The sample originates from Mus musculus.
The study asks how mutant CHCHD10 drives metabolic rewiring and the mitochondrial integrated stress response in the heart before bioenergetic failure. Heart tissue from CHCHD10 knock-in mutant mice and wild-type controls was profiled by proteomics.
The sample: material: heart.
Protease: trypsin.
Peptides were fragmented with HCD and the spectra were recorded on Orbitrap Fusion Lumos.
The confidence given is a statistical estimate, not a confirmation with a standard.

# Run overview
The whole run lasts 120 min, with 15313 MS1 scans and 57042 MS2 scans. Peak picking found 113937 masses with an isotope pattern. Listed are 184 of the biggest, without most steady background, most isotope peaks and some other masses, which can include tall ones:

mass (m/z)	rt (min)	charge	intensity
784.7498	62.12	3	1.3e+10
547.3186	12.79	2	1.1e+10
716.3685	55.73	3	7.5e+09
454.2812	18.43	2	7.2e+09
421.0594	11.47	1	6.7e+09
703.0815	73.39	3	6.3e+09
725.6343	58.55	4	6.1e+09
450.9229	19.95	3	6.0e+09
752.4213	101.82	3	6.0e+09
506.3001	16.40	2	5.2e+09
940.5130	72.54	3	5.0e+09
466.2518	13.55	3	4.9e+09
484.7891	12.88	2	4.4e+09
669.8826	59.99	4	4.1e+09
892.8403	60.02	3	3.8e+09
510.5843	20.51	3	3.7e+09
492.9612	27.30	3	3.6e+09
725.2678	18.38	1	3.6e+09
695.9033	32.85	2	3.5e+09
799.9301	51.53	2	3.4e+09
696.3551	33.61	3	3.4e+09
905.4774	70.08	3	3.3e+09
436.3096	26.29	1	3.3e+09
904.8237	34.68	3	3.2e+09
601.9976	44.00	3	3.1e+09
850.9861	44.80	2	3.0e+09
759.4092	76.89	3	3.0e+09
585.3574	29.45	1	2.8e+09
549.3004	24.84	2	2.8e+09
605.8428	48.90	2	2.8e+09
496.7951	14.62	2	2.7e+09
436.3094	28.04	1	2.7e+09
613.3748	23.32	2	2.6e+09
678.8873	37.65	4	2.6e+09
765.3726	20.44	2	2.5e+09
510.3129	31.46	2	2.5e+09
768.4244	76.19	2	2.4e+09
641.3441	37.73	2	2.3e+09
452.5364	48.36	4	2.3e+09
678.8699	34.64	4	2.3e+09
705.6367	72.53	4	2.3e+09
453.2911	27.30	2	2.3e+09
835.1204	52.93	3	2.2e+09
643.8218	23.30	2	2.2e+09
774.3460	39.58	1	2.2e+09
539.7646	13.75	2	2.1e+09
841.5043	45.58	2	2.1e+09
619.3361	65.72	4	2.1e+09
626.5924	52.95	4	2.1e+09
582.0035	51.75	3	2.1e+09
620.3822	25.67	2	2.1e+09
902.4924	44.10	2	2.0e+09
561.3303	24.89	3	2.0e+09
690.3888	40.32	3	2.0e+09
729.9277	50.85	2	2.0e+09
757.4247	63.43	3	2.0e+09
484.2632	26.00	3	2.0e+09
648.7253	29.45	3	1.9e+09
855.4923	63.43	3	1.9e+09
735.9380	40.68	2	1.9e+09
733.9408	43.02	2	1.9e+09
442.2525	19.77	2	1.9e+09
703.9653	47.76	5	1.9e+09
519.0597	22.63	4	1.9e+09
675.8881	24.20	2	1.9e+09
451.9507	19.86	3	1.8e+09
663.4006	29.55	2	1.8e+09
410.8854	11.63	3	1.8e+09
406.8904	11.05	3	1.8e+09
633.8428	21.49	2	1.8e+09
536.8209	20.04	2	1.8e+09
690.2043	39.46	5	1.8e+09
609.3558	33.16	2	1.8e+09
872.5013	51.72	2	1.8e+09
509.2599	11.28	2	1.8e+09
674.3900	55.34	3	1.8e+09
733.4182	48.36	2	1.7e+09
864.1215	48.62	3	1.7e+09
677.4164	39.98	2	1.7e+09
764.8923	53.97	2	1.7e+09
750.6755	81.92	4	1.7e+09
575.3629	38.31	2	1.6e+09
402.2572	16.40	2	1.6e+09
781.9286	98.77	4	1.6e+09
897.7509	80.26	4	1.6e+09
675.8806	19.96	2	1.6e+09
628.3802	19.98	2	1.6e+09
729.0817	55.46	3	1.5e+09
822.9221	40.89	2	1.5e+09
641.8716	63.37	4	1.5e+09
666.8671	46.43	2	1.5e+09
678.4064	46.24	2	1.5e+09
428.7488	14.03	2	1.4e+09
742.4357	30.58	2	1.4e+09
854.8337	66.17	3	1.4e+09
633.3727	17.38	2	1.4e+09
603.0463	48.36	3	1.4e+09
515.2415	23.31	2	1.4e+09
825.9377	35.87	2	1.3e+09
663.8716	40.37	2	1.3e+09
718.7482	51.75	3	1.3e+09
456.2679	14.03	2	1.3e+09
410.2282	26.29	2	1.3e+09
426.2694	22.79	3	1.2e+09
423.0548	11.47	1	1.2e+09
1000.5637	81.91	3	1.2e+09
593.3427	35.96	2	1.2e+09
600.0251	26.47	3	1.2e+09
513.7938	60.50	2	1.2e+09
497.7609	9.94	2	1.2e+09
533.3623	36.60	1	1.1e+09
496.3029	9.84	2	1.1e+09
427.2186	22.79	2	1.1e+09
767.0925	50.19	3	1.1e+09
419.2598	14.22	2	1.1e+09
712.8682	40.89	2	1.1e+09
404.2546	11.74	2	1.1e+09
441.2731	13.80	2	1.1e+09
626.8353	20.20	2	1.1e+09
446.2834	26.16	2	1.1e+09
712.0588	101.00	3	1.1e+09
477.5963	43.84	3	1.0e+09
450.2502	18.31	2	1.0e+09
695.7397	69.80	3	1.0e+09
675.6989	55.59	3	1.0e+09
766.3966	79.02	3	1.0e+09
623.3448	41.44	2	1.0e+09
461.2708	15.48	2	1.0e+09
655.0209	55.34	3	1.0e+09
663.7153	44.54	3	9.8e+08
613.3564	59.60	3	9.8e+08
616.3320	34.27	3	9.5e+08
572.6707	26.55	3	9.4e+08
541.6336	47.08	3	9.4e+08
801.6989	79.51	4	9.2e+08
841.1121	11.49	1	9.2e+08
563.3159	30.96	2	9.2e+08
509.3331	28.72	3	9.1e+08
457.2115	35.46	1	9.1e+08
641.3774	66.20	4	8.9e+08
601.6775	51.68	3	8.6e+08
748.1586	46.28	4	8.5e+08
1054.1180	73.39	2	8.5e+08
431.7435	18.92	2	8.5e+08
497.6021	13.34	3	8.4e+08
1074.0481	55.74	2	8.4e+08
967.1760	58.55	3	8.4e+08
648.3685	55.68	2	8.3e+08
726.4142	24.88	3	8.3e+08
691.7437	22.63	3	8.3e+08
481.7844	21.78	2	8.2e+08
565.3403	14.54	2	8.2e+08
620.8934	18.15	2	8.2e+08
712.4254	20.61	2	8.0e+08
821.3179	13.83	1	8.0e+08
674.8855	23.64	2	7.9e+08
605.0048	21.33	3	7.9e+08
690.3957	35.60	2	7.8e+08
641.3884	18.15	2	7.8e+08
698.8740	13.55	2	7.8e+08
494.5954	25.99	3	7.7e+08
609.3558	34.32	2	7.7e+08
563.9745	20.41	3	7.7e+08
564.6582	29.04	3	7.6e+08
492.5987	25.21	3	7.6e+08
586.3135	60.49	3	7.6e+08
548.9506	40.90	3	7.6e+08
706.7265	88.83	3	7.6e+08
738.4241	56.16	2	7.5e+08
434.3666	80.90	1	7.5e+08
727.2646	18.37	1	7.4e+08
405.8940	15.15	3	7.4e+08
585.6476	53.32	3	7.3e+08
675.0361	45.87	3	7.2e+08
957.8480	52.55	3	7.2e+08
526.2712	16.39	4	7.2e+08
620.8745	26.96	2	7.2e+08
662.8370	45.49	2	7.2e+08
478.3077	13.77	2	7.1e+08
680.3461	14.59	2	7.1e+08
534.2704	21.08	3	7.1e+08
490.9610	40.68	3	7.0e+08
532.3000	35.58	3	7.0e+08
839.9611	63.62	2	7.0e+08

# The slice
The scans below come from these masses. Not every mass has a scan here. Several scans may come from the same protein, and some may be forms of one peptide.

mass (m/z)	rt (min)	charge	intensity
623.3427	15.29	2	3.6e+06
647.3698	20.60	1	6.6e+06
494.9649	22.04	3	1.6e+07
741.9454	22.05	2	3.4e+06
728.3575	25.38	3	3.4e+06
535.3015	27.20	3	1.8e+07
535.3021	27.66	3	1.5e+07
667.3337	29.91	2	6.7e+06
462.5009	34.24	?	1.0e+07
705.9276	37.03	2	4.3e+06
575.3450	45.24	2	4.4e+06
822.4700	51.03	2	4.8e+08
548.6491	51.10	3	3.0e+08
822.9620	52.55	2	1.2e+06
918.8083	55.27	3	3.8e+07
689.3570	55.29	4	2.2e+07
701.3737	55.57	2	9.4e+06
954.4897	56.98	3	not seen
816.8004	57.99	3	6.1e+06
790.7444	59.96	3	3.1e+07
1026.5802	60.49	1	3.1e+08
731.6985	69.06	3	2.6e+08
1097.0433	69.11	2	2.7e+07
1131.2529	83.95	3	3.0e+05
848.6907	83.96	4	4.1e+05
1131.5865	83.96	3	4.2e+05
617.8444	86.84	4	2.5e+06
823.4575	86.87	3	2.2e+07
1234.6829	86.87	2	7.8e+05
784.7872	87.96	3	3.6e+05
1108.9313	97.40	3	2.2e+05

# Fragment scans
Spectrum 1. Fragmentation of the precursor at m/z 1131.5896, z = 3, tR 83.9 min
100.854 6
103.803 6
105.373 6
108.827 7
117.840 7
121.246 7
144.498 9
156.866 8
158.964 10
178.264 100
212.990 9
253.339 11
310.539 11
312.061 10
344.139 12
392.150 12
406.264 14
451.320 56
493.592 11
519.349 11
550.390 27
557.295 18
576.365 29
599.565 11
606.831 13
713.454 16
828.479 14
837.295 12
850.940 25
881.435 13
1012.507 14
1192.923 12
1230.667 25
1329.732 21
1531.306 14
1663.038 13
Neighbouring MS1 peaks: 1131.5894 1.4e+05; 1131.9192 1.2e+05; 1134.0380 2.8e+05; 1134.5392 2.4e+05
Fragment ions:
* 451.32 = y1
* 550.39 = y2
* 713.45 = y3
* 828.48 = y4
* 406.26 = b1
* 519.35 = b2
* 576.37 = b3
* 1230.67 = b9
* 1329.73 = b10
Ranked matches:
1) (+304.21)-TLGPNQESVVQNEIMVC(+57.02)ATSTDYVK(+304.21) via the M+1 peak, probability 0.90

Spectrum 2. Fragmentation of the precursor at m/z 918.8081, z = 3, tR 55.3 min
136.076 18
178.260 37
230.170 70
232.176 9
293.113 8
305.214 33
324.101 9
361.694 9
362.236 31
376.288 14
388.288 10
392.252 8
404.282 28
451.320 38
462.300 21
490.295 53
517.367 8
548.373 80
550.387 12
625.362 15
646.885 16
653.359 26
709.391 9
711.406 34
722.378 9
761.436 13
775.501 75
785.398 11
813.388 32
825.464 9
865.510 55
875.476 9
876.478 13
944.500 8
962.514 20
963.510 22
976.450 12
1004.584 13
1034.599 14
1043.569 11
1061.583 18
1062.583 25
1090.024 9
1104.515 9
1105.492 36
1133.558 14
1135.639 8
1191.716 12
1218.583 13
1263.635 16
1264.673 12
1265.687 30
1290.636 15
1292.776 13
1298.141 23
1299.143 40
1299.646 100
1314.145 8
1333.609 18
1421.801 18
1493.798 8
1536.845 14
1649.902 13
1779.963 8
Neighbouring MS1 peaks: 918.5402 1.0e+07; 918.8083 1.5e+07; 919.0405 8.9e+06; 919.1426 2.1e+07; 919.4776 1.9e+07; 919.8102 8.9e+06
Fragment ions:
* 451.32 = y1
* 548.37 = y2
* 865.51 = y5
* 1191.72 = y8
* 1292.78 = y9
* 646.89 = y9^2
* 1421.80 = y10
* 711.41 = y10^2
* 1536.85 = y11
* 1649.90 = y12
* 825.46 = y12^2
* 362.24 = b1
* 490.30 = b2
* 653.36 = b3
* 813.39 = b4
* 976.45 = b5
* 1105.49 = b6
* 1218.58 = b7
* 1333.61 = b8
* 1004.58 = y6-NH3
* 962.51 = y14-H2O^2
* 462.30 = a2
* 625.36 = a3
* 785.40 = a4
* 293.11 = int. YE
* 324.10 = int. YC(+57.02)
* 136.08 = imm. Y
* 305.21 = tag ion
Ranked matches:
1) (+304.21)-GQYC(+57.02)YELDETAVRPGYPK(+304.21), probability 0.99
Likely interfering peptide: (+304.21)-VLEDNSVPQVK(+304.21), 2+, precursor 918.54. Ions: b2 517.37, y2 550.39, b4 761.44, y4 775.50, b5 875.48, b7 1061.58

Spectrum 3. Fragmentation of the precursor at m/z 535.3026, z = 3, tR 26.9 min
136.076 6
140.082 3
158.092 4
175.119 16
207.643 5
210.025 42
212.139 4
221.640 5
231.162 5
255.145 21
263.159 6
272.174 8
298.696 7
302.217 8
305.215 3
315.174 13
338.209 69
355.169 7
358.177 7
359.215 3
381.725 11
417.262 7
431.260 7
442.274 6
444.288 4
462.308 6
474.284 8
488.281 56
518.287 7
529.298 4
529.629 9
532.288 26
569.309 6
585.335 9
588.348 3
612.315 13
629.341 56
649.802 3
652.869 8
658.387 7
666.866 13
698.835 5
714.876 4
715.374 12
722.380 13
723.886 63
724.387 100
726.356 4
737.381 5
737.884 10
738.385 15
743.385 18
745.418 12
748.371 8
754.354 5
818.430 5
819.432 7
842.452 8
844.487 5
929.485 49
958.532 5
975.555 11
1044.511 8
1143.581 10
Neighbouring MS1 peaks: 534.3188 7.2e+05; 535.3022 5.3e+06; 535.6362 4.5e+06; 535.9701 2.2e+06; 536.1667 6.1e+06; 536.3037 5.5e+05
Fragment ions:
* 175.12 = y1
* 272.17 = y2
* 532.29 = y4
* 629.34 = y5
* 315.17 = y5^2
* 743.39 = y6
* 842.45 = y7
* 929.49 = y8
* 1044.51 = y9
* 1143.58 = y10
* 231.16 = b1^2
* 338.21 = b3^2
* 381.73 = b4^2
* 431.26 = b5^2
* 975.56 = b6
* 488.28 = b6^2
* 585.34 = b8^2
* 666.87 = b9^2
* 158.09 = y1-NH3
* 255.15 = y2-NH3
* 612.32 = y5-NH3
* 726.36 = y6-NH3
* 658.39 = b3-NH3
* 745.42 = b4-NH3
* 844.49 = b5-NH3
* 958.53 = b6-NH3
* 529.30 = parent-H2O^3
* 529.63 = parent-NH3^3
* 358.18 = int. PPY
* 136.08 = imm. Y
* 305.22 = tag ion
Ranked matches:
1) (+304.21)-RVDSVNPPYPR, probability 0.99

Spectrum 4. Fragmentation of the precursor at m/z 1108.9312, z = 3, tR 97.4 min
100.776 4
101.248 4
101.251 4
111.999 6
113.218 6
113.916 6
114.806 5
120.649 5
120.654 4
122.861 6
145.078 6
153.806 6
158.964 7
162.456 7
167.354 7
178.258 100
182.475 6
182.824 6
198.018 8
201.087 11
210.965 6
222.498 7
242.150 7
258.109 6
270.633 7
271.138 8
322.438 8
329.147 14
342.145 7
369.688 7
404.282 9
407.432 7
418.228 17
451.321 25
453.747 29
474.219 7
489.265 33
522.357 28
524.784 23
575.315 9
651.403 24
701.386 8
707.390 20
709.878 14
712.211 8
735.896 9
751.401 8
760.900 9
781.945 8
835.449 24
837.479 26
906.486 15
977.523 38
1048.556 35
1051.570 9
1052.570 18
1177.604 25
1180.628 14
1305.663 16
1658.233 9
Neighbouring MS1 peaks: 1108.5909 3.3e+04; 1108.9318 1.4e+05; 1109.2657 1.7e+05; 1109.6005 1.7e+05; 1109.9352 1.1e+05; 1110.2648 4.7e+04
Fragment ions:
* 451.32 = y1
* 522.36 = y2
* 651.40 = y3
* 837.48 = y4
* 1052.57 = y6
* 1180.63 = y7
* 404.28 = b1
* 707.39 = b4
* 835.45 = b5
* 906.49 = b6
* 977.52 = b7
* 1048.56 = b8
* 1177.60 = b9
* 1305.66 = b10
* 271.14 = int. QAA
* 329.15 = int. AEQ
Ranked matches:
1) (+304.21)-VSTDQAAAEQLTLAQAELQSQWEAK(+304.21), probability 0.99

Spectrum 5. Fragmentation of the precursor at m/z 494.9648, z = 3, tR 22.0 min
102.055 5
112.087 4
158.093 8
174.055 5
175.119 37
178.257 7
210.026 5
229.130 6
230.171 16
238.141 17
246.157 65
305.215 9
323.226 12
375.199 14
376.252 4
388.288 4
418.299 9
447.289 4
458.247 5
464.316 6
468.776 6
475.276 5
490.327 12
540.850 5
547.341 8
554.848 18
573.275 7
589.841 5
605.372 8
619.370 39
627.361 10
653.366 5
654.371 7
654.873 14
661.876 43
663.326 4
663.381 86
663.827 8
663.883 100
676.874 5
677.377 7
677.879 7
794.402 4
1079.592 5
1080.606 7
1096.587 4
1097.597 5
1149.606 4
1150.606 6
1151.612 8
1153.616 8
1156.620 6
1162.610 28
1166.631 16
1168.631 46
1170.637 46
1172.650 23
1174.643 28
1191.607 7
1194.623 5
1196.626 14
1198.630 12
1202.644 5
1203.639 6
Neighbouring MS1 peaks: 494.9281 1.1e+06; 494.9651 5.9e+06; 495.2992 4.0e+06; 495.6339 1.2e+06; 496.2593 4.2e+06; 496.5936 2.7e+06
Fragment ions:
* 175.12 = y1
* 246.16 = y2
* 375.20 = y3
* 468.78 = y5^2
* 418.30 = b1
* 547.34 = b2
* 490.33 = b3^2
* 554.85 = b4^2
* 619.37 = b5^2
* 158.09 = y1-NH3
* 229.13 = y2-NH3
* 102.06 = imm. E
* 112.09 = imm. R-NH3
* 305.22 = tag ion
Ranked matches:
1) (+304.21)-LEK(+304.21)EEAR, probability 0.99

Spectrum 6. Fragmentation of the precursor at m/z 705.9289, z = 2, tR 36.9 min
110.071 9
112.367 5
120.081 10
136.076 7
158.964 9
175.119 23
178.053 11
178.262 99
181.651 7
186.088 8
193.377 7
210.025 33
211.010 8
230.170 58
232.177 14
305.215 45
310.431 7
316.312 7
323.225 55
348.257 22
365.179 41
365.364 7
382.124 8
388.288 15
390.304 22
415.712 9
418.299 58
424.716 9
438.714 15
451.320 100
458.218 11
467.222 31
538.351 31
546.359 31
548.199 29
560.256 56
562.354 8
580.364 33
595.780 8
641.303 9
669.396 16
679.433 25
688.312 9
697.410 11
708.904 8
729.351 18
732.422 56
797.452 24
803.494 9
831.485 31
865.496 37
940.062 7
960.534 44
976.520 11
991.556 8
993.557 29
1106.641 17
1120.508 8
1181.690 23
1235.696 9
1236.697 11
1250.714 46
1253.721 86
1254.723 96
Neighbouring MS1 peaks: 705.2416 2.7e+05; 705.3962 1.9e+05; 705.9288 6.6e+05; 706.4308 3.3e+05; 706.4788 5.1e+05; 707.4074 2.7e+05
Fragment ions:
* 451.32 = y1
* 580.36 = y2
* 679.43 = y3
* 865.50 = y5
* 993.56 = y6
* 418.30 = b1
* 546.36 = b2
* 732.42 = b4
* 831.49 = b5
* 960.53 = b6
* 562.35 = y2-H2O
* 976.52 = y6-NH3
* 390.30 = a1
* 803.49 = a5
* 697.41 = parent-NH3^2
* 305.22 = tag ion
Ranked matches:
1) (+304.21)-LQGEVEK(+304.21), probability 0.95

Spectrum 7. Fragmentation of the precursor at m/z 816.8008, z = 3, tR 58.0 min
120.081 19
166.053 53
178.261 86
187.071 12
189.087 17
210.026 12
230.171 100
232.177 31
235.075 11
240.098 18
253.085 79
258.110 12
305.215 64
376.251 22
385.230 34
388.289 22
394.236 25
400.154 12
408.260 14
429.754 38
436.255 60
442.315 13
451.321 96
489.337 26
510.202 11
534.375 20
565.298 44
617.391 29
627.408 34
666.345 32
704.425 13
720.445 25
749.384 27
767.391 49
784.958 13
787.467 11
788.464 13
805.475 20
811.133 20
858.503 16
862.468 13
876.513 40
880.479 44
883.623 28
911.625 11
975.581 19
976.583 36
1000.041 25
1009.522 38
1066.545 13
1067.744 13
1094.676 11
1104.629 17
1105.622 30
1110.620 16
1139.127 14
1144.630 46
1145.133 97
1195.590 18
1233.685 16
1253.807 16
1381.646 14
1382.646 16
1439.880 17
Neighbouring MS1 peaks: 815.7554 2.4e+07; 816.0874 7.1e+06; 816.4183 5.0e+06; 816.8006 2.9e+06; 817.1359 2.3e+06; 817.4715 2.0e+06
Fragment ions:
* 451.32 = y1
* 883.62 = y2
* 442.32 = y2^2
* 1067.74 = y4
* 534.38 = y4^2
* 1253.81 = y6
* 627.41 = y6^2
* 1439.88 = y8
* 720.45 = y8^2
* 784.96 = y9^2
* 436.26 = b1
* 565.30 = b2
* 666.35 = b3
* 767.39 = b4
* 880.48 = b5
* 1009.52 = b6
* 1066.55 = b7
* 1195.59 = b8
* 1381.65 = b10
* 749.38 = b4-H2O
* 862.47 = b5-H2O
* 408.26 = a1
* 811.13 = parent-NH3^3
* 240.10 = int. GEA-H2O
* 258.11 = int. GEA
* 305.22 = tag ion
* 1382.65 = b10+i
Ranked matches:
1) (+304.21)-METTIEGEGEALK(+304.21)K(+304.21), probability 0.99

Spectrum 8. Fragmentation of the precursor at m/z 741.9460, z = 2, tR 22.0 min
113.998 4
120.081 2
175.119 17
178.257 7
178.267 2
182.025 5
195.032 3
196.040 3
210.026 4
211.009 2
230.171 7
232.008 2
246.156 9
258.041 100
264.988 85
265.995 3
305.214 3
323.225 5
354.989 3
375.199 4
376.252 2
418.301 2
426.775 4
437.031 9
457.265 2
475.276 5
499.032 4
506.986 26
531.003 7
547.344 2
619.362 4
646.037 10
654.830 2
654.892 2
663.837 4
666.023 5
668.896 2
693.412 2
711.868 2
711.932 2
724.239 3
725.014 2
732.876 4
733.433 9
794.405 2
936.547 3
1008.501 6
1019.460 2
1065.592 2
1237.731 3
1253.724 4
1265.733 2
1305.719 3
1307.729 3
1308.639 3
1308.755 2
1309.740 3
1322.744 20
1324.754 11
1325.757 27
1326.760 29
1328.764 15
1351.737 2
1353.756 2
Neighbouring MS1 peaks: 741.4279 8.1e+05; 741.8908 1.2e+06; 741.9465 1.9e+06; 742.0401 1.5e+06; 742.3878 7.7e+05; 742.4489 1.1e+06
Same neutral mass as scan 5, at another charge and at about the same time. The peaks in common include that scan's b1, b2, b5^2, y1, y2 and y3.
Fragment ions:
* 175.12 = y1
* 246.16 = y2
* 375.20 = y3
* 936.55 = y5
* 1065.59 = y6
* 418.30 = b1
* 547.34 = b2
* 1237.73 = b5
* 619.36 = b5^2
* 1308.76 = b6
* 654.89 = b6^2
* 733.43 = parent-NH3^2
* 305.21 = tag ion
Ranked matches:
1) (+304.21)-LEK(+304.21)EEAR, probability 0.90

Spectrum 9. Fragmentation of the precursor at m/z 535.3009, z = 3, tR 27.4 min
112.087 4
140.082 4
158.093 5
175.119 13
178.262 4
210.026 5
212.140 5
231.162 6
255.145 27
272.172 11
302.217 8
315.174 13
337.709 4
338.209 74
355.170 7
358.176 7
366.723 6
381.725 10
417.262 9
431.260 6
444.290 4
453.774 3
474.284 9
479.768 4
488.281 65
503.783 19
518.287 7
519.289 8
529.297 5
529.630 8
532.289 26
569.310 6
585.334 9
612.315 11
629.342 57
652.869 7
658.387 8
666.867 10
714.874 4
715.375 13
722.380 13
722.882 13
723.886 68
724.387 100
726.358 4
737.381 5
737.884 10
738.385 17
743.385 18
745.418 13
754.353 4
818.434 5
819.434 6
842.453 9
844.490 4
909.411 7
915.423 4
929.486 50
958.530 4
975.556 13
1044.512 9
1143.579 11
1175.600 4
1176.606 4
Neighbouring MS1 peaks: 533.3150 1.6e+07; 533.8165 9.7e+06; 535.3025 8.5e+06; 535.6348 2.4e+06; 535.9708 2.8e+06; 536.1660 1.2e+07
The same precursor as scan 3. Recurring here: that scan's y4, y5, y5^2, y6, y7, y8, y9 and y10.
Fragment ions:
* 175.12 = y1
* 272.17 = y2
* 532.29 = y4
* 629.34 = y5
* 315.17 = y5^2
* 743.39 = y6
* 842.45 = y7
* 929.49 = y8
* 1044.51 = y9
* 1143.58 = y10
* 231.16 = b1^2
* 338.21 = b3^2
* 381.73 = b4^2
* 431.26 = b5^2
* 975.56 = b6
* 488.28 = b6^2
* 585.33 = b8^2
* 666.87 = b9^2
* 158.09 = y1-NH3
* 255.15 = y2-NH3
* 612.32 = y5-NH3
* 726.36 = y6-NH3
* 658.39 = b3-NH3
* 745.42 = b4-NH3
* 844.49 = b5-NH3
* 958.53 = b6-NH3
* 479.77 = b6-NH3^2
* 529.30 = parent-H2O^3
* 529.63 = parent-NH3^3
* 358.18 = int. PPY
* 112.09 = imm. R-NH3
Ranked matches:
1) (+304.21)-RVDSVNPPYPR, probability 0.99

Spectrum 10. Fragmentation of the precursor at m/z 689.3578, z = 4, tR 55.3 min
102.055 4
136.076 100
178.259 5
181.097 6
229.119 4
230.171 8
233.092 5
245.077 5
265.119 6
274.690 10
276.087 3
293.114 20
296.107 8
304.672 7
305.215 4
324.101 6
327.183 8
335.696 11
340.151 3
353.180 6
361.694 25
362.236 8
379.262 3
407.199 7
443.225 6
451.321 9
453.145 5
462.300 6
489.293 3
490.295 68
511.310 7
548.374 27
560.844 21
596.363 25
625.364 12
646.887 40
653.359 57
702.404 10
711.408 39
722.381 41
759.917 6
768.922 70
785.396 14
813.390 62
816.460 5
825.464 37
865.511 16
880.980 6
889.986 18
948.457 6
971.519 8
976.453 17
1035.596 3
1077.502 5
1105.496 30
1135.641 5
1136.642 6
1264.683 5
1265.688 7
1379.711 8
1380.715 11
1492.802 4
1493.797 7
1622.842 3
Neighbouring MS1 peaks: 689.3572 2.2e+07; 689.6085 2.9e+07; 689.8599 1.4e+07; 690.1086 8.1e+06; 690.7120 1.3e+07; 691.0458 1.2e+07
The same neutral mass as scan 2, at another charge and at about the same time. Recurring here: scan 2's b5, b6, y1, y2, y5, y9^2, y10^2 and y12^2.
Fragment ions:
* 451.32 = y1
* 548.37 = y2
* 274.69 = y2^2
* 865.51 = y5
* 511.31 = y6^2
* 560.84 = y7^2
* 596.36 = y8^2
* 646.89 = y9^2
* 711.41 = y10^2
* 768.92 = y11^2
* 825.46 = y12^2
* 889.99 = y13^2
* 971.52 = y14^2
* 362.24 = b1
* 490.30 = b2
* 653.36 = b3
* 813.39 = b4
* 976.45 = b5
* 1105.50 = b6
* 702.40 = y10-H2O^2
* 759.92 = y11-H2O^2
* 816.46 = y12-H2O^2
* 880.98 = y13-H2O^2
* 462.30 = a2
* 625.36 = a3
* 785.40 = a4
* 948.46 = a5
* 1077.50 = a6
* 229.12 = int. LD
* 245.08 = int. DE
* 265.12 = int. YE-CO
* 293.11 = int. YE
* 296.11 = int. YC(+57.02)-CO
* 324.10 = int. YC(+57.02)
* 453.15 = int. C(+57.02)YE
* 102.06 = imm. E
* 136.08 = imm. Y
* 305.22 = tag ion
Ranked matches:
1) (+304.21)-GQYC(+57.02)YELDETAVRPGYPK(+304.21), probability 0.99

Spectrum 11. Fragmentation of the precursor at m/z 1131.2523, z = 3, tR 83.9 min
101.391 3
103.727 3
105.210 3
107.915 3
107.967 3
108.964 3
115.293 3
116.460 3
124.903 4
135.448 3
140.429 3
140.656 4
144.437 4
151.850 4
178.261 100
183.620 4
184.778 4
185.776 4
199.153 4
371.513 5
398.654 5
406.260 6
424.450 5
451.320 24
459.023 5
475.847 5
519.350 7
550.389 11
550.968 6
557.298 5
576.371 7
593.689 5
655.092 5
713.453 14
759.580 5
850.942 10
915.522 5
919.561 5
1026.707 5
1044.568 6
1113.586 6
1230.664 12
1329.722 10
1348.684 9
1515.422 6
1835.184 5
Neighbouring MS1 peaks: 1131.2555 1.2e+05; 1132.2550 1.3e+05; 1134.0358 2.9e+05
Fragment ions:
* 451.32 = y1
* 550.39 = y2
* 713.45 = y3
* 1348.68 = y9
* 406.26 = b1
* 519.35 = b2
* 576.37 = b3
* 915.52 = b6
* 1044.57 = b7
* 1230.66 = b9
* 1329.72 = b10
* 1113.59 = b8-H2O
Ranked matches:
1) (+304.21)-TLGPNQESVVQNEIMVC(+57.02)ATSTDYVK(+304.21), probability 0.90

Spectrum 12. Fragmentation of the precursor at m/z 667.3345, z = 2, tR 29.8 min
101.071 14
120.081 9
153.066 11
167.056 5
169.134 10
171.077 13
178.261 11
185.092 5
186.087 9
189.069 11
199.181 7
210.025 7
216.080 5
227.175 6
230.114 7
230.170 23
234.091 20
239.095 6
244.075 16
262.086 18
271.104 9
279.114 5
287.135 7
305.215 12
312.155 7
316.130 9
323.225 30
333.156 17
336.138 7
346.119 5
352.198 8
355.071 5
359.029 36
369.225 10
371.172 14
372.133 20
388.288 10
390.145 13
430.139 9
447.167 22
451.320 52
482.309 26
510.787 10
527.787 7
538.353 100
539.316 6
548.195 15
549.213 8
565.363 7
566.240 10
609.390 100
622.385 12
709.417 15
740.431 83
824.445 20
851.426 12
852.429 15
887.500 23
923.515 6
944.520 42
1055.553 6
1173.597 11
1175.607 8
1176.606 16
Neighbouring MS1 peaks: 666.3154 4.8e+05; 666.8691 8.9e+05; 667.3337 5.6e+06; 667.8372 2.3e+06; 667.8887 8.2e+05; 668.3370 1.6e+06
Fragment ions:
* 451.32 = y1
* 538.35 = y2
* 609.39 = y3
* 740.43 = y4
* 887.50 = y5
* 944.52 = y6
* 262.09 = b2
* 390.15 = b3
* 447.17 = b4
* 1055.55 = y7-NH3
* 527.79 = y7-H2O^2
* 244.08 = b2-H2O
* 372.13 = b3-H2O
* 430.14 = b4-NH3
* 234.09 = a2
* 186.09 = int. QG
* 230.11 = int. TQ
* 287.14 = int. TQG
* 333.16 = int. QGF
* 336.14 = int. GFM
* 101.07 = imm. Q
* 120.08 = imm. F
* 305.22 = tag ion
Ranked matches:
1) C(+57.02)TQGFMASK(+304.21), probability 0.99

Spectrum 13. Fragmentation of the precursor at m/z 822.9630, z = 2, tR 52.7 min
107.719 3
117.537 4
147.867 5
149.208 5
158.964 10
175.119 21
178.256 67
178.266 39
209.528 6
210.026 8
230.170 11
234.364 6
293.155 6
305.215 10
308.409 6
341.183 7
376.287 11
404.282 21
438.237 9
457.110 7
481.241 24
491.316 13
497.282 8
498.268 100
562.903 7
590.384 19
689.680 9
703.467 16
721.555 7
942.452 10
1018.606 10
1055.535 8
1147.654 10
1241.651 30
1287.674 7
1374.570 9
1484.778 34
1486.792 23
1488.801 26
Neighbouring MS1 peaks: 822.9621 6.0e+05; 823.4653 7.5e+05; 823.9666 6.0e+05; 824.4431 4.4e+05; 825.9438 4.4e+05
Fragment ions:
* 175.12 = y1
* 498.27 = y4
* 942.45 = y8
* 1055.54 = y9
* 404.28 = b1
* 491.32 = b2
* 590.38 = b3
* 703.47 = b4
* 1018.61 = b7
* 1147.65 = b8
* 481.24 = y4-NH3
* 376.29 = a1
* 305.22 = tag ion
Ranked matches:
1) (+304.21)-VSVISVEEPPQ(+0.98)R, probability 0.95

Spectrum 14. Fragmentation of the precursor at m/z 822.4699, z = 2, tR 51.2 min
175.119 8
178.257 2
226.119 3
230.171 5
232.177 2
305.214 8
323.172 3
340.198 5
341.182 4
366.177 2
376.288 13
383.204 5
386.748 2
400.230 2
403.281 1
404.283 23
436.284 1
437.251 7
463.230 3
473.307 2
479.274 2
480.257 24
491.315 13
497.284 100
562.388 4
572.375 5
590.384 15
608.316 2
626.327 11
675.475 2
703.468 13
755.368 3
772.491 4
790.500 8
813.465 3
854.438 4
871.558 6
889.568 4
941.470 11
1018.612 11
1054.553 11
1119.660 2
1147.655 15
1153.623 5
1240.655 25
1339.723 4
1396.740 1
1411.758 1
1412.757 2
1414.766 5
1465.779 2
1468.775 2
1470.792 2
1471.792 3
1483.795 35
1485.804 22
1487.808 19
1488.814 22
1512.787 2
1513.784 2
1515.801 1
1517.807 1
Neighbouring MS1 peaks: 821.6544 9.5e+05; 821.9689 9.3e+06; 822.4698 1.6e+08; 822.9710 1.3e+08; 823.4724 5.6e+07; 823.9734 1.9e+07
Relative to scan 13, this peptide measures about 0.99 Da lighter. The peaks in common include scan 13's b1, b2, b3, b4, b7, b8 and y1. Moved by the same mass: that scan's y4 to 497.28, y8 to 941.47, y9 to 1054.55.
Fragment ions:
* 175.12 = y1
* 400.23 = y3
* 497.28 = y4
* 626.33 = y5
* 755.37 = y6
* 854.44 = y7
* 941.47 = y8
* 1054.55 = y9
* 1153.62 = y10
* 1240.66 = y11
* 404.28 = b1
* 491.32 = b2
* 590.38 = b3
* 703.47 = b4
* 790.50 = b5
* 889.57 = b6
* 1018.61 = b7
* 1147.66 = b8
* 383.20 = y3-NH3
* 479.27 = y4-H2O
* 480.26 = y4-NH3
* 608.32 = y5-H2O
* 473.31 = b2-H2O
* 572.38 = b3-H2O
* 772.49 = b5-H2O
* 871.56 = b6-H2O
* 376.29 = a1
* 562.39 = a3
* 675.48 = a4
* 1119.66 = a8
* 813.47 = parent-H2O^2
* 226.12 = int. PQ
* 323.17 = int. PPQ
* 305.21 = tag ion
Ranked matches:
1) (+304.21)-VSVISVEEPPQR, probability 0.99

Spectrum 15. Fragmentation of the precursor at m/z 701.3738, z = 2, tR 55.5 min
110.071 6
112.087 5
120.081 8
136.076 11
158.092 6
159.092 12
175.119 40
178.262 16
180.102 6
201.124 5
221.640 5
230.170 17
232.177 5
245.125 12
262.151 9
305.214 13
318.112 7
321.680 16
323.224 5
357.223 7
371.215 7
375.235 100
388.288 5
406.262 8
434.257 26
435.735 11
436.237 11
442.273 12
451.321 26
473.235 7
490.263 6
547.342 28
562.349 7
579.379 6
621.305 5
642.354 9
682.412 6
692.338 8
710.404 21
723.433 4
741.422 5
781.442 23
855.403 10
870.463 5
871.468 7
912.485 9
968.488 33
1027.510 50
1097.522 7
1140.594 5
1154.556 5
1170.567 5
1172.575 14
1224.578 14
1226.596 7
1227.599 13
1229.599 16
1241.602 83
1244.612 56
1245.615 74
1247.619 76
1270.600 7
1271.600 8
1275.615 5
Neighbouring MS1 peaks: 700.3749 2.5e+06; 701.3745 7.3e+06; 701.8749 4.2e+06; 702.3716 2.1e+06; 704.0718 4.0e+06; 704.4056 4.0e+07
Fragment ions:
* 175.12 = y1
* 262.15 = y2
* 375.24 = y3
* 490.26 = y4
* 621.31 = y5
* 692.34 = y6
* 855.40 = y7
* 968.49 = y8
* 434.26 = b1
* 547.34 = b2
* 710.40 = b3
* 781.44 = b4
* 912.49 = b5
* 1027.51 = b6
* 1140.59 = b7
* 158.09 = y1-NH3
* 245.13 = y2-NH3
* 357.22 = y3-H2O
* 473.24 = y4-NH3
* 406.26 = a1
* 682.41 = a3
* 201.12 = int. IS
* 318.11 = int. AMD
* 112.09 = imm. R-NH3
* 136.08 = imm. Y
* 305.21 = tag ion
Ranked matches:
1) (+304.21)-ELYAMDISR, probability 0.99

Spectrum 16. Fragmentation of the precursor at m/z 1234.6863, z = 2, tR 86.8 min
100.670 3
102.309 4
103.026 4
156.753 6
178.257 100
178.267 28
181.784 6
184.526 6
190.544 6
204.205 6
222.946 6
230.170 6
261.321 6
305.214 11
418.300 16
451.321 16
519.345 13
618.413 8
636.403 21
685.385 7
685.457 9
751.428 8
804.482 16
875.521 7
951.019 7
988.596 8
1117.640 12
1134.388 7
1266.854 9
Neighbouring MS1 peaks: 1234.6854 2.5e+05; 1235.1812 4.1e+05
Fragment ions:
* 451.32 = y1
* 636.40 = y3
* 751.43 = y4
* 418.30 = b1
* 519.35 = b2
* 618.41 = b3
* 804.48 = b5
* 875.52 = b6
* 988.60 = b7
* 1117.64 = b8
* 305.21 = tag ion
Ranked matches:
1) (+304.21)-LTVADALEPVQFEDGQK(+304.21), probability 0.99

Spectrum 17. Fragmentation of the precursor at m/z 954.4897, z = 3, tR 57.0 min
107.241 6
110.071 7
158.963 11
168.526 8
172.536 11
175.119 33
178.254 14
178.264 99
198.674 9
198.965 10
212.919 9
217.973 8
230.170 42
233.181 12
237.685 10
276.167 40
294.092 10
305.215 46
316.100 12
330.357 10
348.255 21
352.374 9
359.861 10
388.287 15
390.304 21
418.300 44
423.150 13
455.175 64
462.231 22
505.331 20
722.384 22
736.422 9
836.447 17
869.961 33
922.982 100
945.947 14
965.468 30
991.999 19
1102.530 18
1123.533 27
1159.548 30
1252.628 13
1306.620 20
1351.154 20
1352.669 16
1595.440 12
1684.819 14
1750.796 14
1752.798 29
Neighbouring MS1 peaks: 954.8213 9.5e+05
Fragment ions:
* 175.12 = y1
* 276.17 = y2
* 462.23 = y4
* 722.38 = y6
* 965.47 = y8
* 1102.53 = y9
* 1159.55 = y10
* 1306.62 = y11
* 869.96 = y12^2
* 992.00 = y14^2
* 418.30 = b1
* 505.33 = b2
* 1123.53 = b7
* 390.30 = a1
* 110.07 = imm. H
* 305.22 = tag ion
Ranked matches:
1) (+304.21)-ISVC(+57.02)DEDK(+304.21)FGHNEFIGETR, probability 0.99

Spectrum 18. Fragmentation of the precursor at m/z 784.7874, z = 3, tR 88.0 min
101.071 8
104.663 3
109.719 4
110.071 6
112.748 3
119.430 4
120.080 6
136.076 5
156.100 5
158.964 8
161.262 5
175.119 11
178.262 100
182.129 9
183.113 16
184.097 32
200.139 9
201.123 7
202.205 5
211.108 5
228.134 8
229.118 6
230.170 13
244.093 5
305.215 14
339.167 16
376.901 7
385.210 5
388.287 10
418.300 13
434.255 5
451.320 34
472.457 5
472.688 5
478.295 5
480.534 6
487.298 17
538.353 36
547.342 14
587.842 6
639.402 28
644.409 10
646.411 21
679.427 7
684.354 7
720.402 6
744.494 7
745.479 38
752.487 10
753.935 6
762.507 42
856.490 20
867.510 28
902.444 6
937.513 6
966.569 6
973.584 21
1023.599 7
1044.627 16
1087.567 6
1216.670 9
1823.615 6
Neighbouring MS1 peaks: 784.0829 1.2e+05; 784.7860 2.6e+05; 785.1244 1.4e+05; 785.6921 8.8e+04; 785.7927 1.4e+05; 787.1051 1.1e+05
Fragment ions:
* 451.32 = y1
* 538.35 = y2
* 639.40 = y3
* 752.49 = y4
* 867.51 = y5
* 434.26 = y5^2
* 966.57 = y6
* 1023.60 = y7
* 418.30 = b1
* 547.34 = b2
* 646.41 = b3
* 745.48 = b4
* 973.58 = b5
* 487.30 = b5^2
* 1044.63 = b6
* 1216.67 = b8
* 478.30 = b5-H2O^2
* 244.09 = int. AGD
* 385.21 = int. DLGV
* 305.22 = tag ion
Ranked matches:
1) (+304.21)-IEVVK(+100.02)AGDLGVDLTSK(+304.21), probability 0.90

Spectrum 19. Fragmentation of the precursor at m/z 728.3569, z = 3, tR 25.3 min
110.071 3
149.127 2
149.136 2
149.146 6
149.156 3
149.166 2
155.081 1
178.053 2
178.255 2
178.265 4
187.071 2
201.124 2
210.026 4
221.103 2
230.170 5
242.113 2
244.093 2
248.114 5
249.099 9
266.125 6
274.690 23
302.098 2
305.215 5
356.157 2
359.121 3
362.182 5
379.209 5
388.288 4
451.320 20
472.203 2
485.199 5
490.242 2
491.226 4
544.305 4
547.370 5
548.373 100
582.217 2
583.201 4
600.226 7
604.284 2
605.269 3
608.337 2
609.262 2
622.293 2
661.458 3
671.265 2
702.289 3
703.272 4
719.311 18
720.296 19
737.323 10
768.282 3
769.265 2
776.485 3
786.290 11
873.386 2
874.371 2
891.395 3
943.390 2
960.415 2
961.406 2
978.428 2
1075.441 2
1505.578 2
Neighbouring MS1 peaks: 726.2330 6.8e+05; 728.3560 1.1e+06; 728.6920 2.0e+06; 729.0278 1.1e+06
Fragment ions:
* 451.32 = y1
* 548.37 = y2
* 274.69 = y2^2
* 661.46 = y3
* 776.49 = y4
* 266.13 = b2
* 379.21 = b3
* 622.29 = b5
* 737.32 = b6
* 891.40 = b8
* 978.43 = b9
* 248.11 = b2-H2O
* 249.10 = b2-NH3
* 362.18 = b3-NH3
* 490.24 = b4-H2O
* 491.23 = b4-NH3
* 604.28 = b5-H2O
* 605.27 = b5-NH3
* 719.31 = b6-H2O
* 720.30 = b6-NH3
* 873.39 = b8-H2O
* 874.37 = b8-NH3
* 960.42 = b9-H2O
* 961.41 = b9-NH3
* 1075.44 = b10-NH3
* 1505.58 = b14-NH3
* 155.08 = int. PG
* 187.07 = int. DA
* 242.11 = int. PGS
* 244.09 = int. EN
* 302.10 = int. DAD
* 356.16 = int. PGSN
* 359.12 = int. END
* 472.20 = int. LEND
* 485.20 = int. PGSNE
* 600.23 = int. PGSNED
* 110.07 = imm. H
* 305.22 = tag ion
Ranked matches:
1) QHLENDPGSNEDADIPK(+304.21), probability 0.99

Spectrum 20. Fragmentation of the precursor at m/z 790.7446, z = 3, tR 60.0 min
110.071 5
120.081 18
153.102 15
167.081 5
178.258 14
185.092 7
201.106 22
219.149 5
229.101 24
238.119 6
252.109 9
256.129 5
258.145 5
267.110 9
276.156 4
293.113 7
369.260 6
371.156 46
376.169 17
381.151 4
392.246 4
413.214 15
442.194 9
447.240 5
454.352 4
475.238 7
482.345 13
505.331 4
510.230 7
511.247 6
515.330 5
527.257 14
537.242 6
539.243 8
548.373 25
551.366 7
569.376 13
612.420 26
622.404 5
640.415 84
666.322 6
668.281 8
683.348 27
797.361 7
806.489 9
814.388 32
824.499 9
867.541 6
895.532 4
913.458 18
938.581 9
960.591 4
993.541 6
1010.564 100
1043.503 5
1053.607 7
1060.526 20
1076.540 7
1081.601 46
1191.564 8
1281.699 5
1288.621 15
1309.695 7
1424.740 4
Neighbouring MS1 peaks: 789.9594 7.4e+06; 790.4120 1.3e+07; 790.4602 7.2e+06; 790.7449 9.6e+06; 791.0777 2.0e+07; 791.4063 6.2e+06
Fragment ions: nothing assigned
Ranked matches: no peptide assigned

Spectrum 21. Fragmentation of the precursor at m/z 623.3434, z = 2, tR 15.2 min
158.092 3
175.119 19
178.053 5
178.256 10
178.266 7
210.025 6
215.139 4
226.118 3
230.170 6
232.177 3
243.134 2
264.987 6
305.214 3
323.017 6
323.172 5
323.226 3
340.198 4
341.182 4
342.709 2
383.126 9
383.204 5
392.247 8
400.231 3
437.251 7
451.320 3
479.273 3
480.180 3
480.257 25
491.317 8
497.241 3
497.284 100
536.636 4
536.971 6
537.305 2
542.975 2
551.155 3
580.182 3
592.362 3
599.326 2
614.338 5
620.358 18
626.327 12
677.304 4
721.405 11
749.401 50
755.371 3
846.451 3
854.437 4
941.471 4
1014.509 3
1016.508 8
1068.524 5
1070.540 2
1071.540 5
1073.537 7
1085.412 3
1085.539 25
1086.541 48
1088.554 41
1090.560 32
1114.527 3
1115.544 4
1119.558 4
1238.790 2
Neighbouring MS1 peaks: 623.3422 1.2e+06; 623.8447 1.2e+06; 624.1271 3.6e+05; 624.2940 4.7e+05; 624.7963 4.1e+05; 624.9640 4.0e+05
Against scan 14, the neutral mass is about 398.25 Da lighter. The peaks in common include that scan's y1, y3, y4, y5, y6 and y7. Shifted by that mass: scan 14's b5 to 392.25 (b1 here), b6 to 491.32 (b2 here), b7 to 620.36 (b3 here), b8 to 749.40 (b4 here).
Fragment ions:
* 175.12 = y1
* 400.23 = y3
* 497.28 = y4
* 626.33 = y5
* 755.37 = y6
* 854.44 = y7
* 392.25 = b1
* 491.32 = b2
* 620.36 = b3
* 749.40 = b4
* 846.45 = b5
* 158.09 = y1-NH3
* 383.20 = y3-NH3
* 479.27 = y4-H2O
* 480.26 = y4-NH3
* 592.36 = a3
* 721.41 = a4
* 614.34 = parent-H2O^2
* 226.12 = int. PQ
* 323.17 = int. PPQ
* 305.21 = tag ion
Ranked matches:
1) (+304.21)-SVEEPPQR, probability 0.99

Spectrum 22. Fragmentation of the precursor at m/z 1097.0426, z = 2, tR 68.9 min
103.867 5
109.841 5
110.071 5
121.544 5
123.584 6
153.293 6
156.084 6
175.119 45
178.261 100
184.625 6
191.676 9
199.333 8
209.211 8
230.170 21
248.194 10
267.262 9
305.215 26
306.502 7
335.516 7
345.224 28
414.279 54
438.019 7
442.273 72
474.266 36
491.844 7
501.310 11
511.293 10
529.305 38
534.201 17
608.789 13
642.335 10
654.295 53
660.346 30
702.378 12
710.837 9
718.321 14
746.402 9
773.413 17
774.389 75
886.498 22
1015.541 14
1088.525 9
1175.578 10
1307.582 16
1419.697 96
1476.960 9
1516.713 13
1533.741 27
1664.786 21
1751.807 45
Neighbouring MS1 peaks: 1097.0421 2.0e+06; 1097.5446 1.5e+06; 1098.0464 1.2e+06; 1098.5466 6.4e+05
Fragment ions:
* 175.12 = y1
* 345.22 = y3
* 474.27 = y4
* 702.38 = y6
* 773.41 = y7
* 886.50 = y8
* 1015.54 = y9
* 1175.58 = y10
* 1419.70 = y12
* 1533.74 = y13
* 1664.79 = y14
* 1751.81 = y15
* 442.27 = b1
* 529.31 = b2
* 660.35 = b3
* 774.39 = b4
* 1307.58 = b8
* 654.30 = b8^2
* 710.84 = b9^2
* 1516.71 = y13-NH3
* 511.29 = b2-H2O
* 642.34 = b3-H2O
* 414.28 = a1
* 501.31 = a2
* 1088.53 = parent-NH3^2
* 534.20 = int. PFC(+57.02)E
* 718.32 = int. PFC(+57.02)EIA
* 110.07 = imm. H
* 305.22 = tag ion
Ranked matches:
1) (+304.21)-HSMNPFC(+57.02)EIAVEEAVR, probability 0.99

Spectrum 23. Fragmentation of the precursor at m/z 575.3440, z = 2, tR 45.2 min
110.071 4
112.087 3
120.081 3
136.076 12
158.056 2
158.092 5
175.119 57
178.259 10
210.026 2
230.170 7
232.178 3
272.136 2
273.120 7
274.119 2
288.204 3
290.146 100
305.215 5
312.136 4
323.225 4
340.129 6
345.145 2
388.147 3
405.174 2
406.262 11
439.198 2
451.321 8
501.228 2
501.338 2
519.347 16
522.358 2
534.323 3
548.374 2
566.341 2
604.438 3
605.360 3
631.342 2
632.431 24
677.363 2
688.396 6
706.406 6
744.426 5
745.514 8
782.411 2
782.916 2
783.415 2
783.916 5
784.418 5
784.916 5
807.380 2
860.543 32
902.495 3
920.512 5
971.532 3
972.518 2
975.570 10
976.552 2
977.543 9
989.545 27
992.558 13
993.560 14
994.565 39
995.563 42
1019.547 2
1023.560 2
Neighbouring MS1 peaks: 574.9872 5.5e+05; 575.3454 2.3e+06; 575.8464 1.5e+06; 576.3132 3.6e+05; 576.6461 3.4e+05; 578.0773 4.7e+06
Fragment ions:
* 175.12 = y1
* 290.15 = y2
* 405.17 = y3
* 631.34 = y5
* 744.43 = y6
* 406.26 = b1
* 519.35 = b2
* 632.43 = b3
* 745.51 = b4
* 860.54 = b5
* 975.57 = b6
* 158.09 = y1-NH3
* 272.14 = y2-H2O
* 273.12 = y2-NH3
* 388.15 = y3-NH3
* 501.23 = y4-NH3
* 501.34 = b2-H2O
* 604.44 = a3
* 566.34 = parent-H2O^2
* 112.09 = imm. R-NH3
* 305.22 = tag ion
Ranked matches:
1) (+304.21)-TLIIDDR, probability 0.99

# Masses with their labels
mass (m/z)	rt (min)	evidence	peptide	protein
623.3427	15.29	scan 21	(+304.21)-SVEEPPQR	Etfb
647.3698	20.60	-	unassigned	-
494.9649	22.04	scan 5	(+304.21)-LEK(+304.21)EEAR	Prkar1a
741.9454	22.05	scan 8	(+304.21)-LEK(+304.21)EEAR	Prkar1a
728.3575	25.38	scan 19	QHLENDPGSNEDADIPK(+304.21)	Txnl1
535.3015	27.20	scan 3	(+304.21)-RVDSVNPPYPR	Vtn
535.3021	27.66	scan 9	(+304.21)-RVDSVNPPYPR	Vtn
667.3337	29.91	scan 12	C(+57.02)TQGFMASK(+304.21)	Vtn
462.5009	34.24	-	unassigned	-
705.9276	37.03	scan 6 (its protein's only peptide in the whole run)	(+304.21)-LQGEVEK(+304.21)	Pfdn6 (rests on one peptide)
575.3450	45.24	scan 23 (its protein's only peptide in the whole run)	(+304.21)-TLIIDDR	Pdp2 (rests on one peptide)
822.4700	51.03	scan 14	(+304.21)-VSVISVEEPPQR	Etfb
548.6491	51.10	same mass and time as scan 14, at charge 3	(+304.21)-VSVISVEEPPQR	Etfb
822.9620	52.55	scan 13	(+304.21)-VSVISVEEPPQ(+0.98)R	Etfb
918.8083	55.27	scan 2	(+304.21)-GQYC(+57.02)YELDETAVRPGYPK(+304.21)	Vtn
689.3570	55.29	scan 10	(+304.21)-GQYC(+57.02)YELDETAVRPGYPK(+304.21)	Vtn
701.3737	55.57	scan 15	(+304.21)-ELYAMDISR	Cobll1
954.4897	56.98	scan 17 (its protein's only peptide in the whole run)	(+304.21)-ISVC(+57.02)DEDK(+304.21)FGHNEFIGETR	Rph3a (rests on one peptide)
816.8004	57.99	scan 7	(+304.21)-METTIEGEGEALK(+304.21)K(+304.21)	Cobll1
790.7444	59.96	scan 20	unassigned	-
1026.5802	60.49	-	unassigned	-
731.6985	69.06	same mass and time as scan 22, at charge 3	(+304.21)-HSMNPFC(+57.02)EIAVEEAVR	Etfb
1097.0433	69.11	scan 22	(+304.21)-HSMNPFC(+57.02)EIAVEEAVR	Etfb
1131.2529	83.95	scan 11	(+304.21)-TLGPNQESVVQNEIMVC(+57.02)ATSTDYVK(+304.21)	Cobll1
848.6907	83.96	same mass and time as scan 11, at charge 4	(+304.21)-TLGPNQESVVQNEIMVC(+57.02)ATSTDYVK(+304.21)	Cobll1
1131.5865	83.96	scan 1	(+304.21)-TLGPNQESVVQNEIMVC(+57.02)ATSTDYVK(+304.21) via the M+1 peak	Cobll1
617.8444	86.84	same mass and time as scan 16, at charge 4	(+304.21)-LTVADALEPVQFEDGQK(+304.21)	Prkar1a
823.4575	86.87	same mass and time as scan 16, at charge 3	(+304.21)-LTVADALEPVQFEDGQK(+304.21)	Prkar1a
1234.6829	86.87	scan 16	(+304.21)-LTVADALEPVQFEDGQK(+304.21)	Prkar1a
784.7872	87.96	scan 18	(+304.21)-IEVVK(+100.02)AGDLGVDLTSK(+304.21)	Etfb
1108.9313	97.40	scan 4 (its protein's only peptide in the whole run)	(+304.21)-VSTDQAAAEQLTLAQAELQSQWEAK(+304.21)	Fkbp15 (rests on one peptide)

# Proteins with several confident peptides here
- Scans 1, 7, 11 and 15: 3 peptides of Cordon-bleu protein-like 1 (Cobll1, Q3UMF0). These scans cover residues 256-264, 592-616 and 622-635 of its 1273 residues.
- Scans 2, 3, 9, 10 and 12: 3 peptides of Vitronectin (Vtn, P29788). These scans cover residues 28-36, 176-193 and 454-464 of its 478 residues.
- Scans 5, 8 and 16: 2 peptides of cAMP-dependent protein kinase type I-alpha regulatory subunit (Prkar1a, Q9DBC7). These scans cover residues 57-63 and 265-281 of its 381 residues.
- Scans 13, 14, 18, 21 and 22: 4 peptides of Electron transfer flavoprotein subunit beta (Etfb, Q9DCW4). These scans cover residues 36-51 and 206-233 of its 255 residues.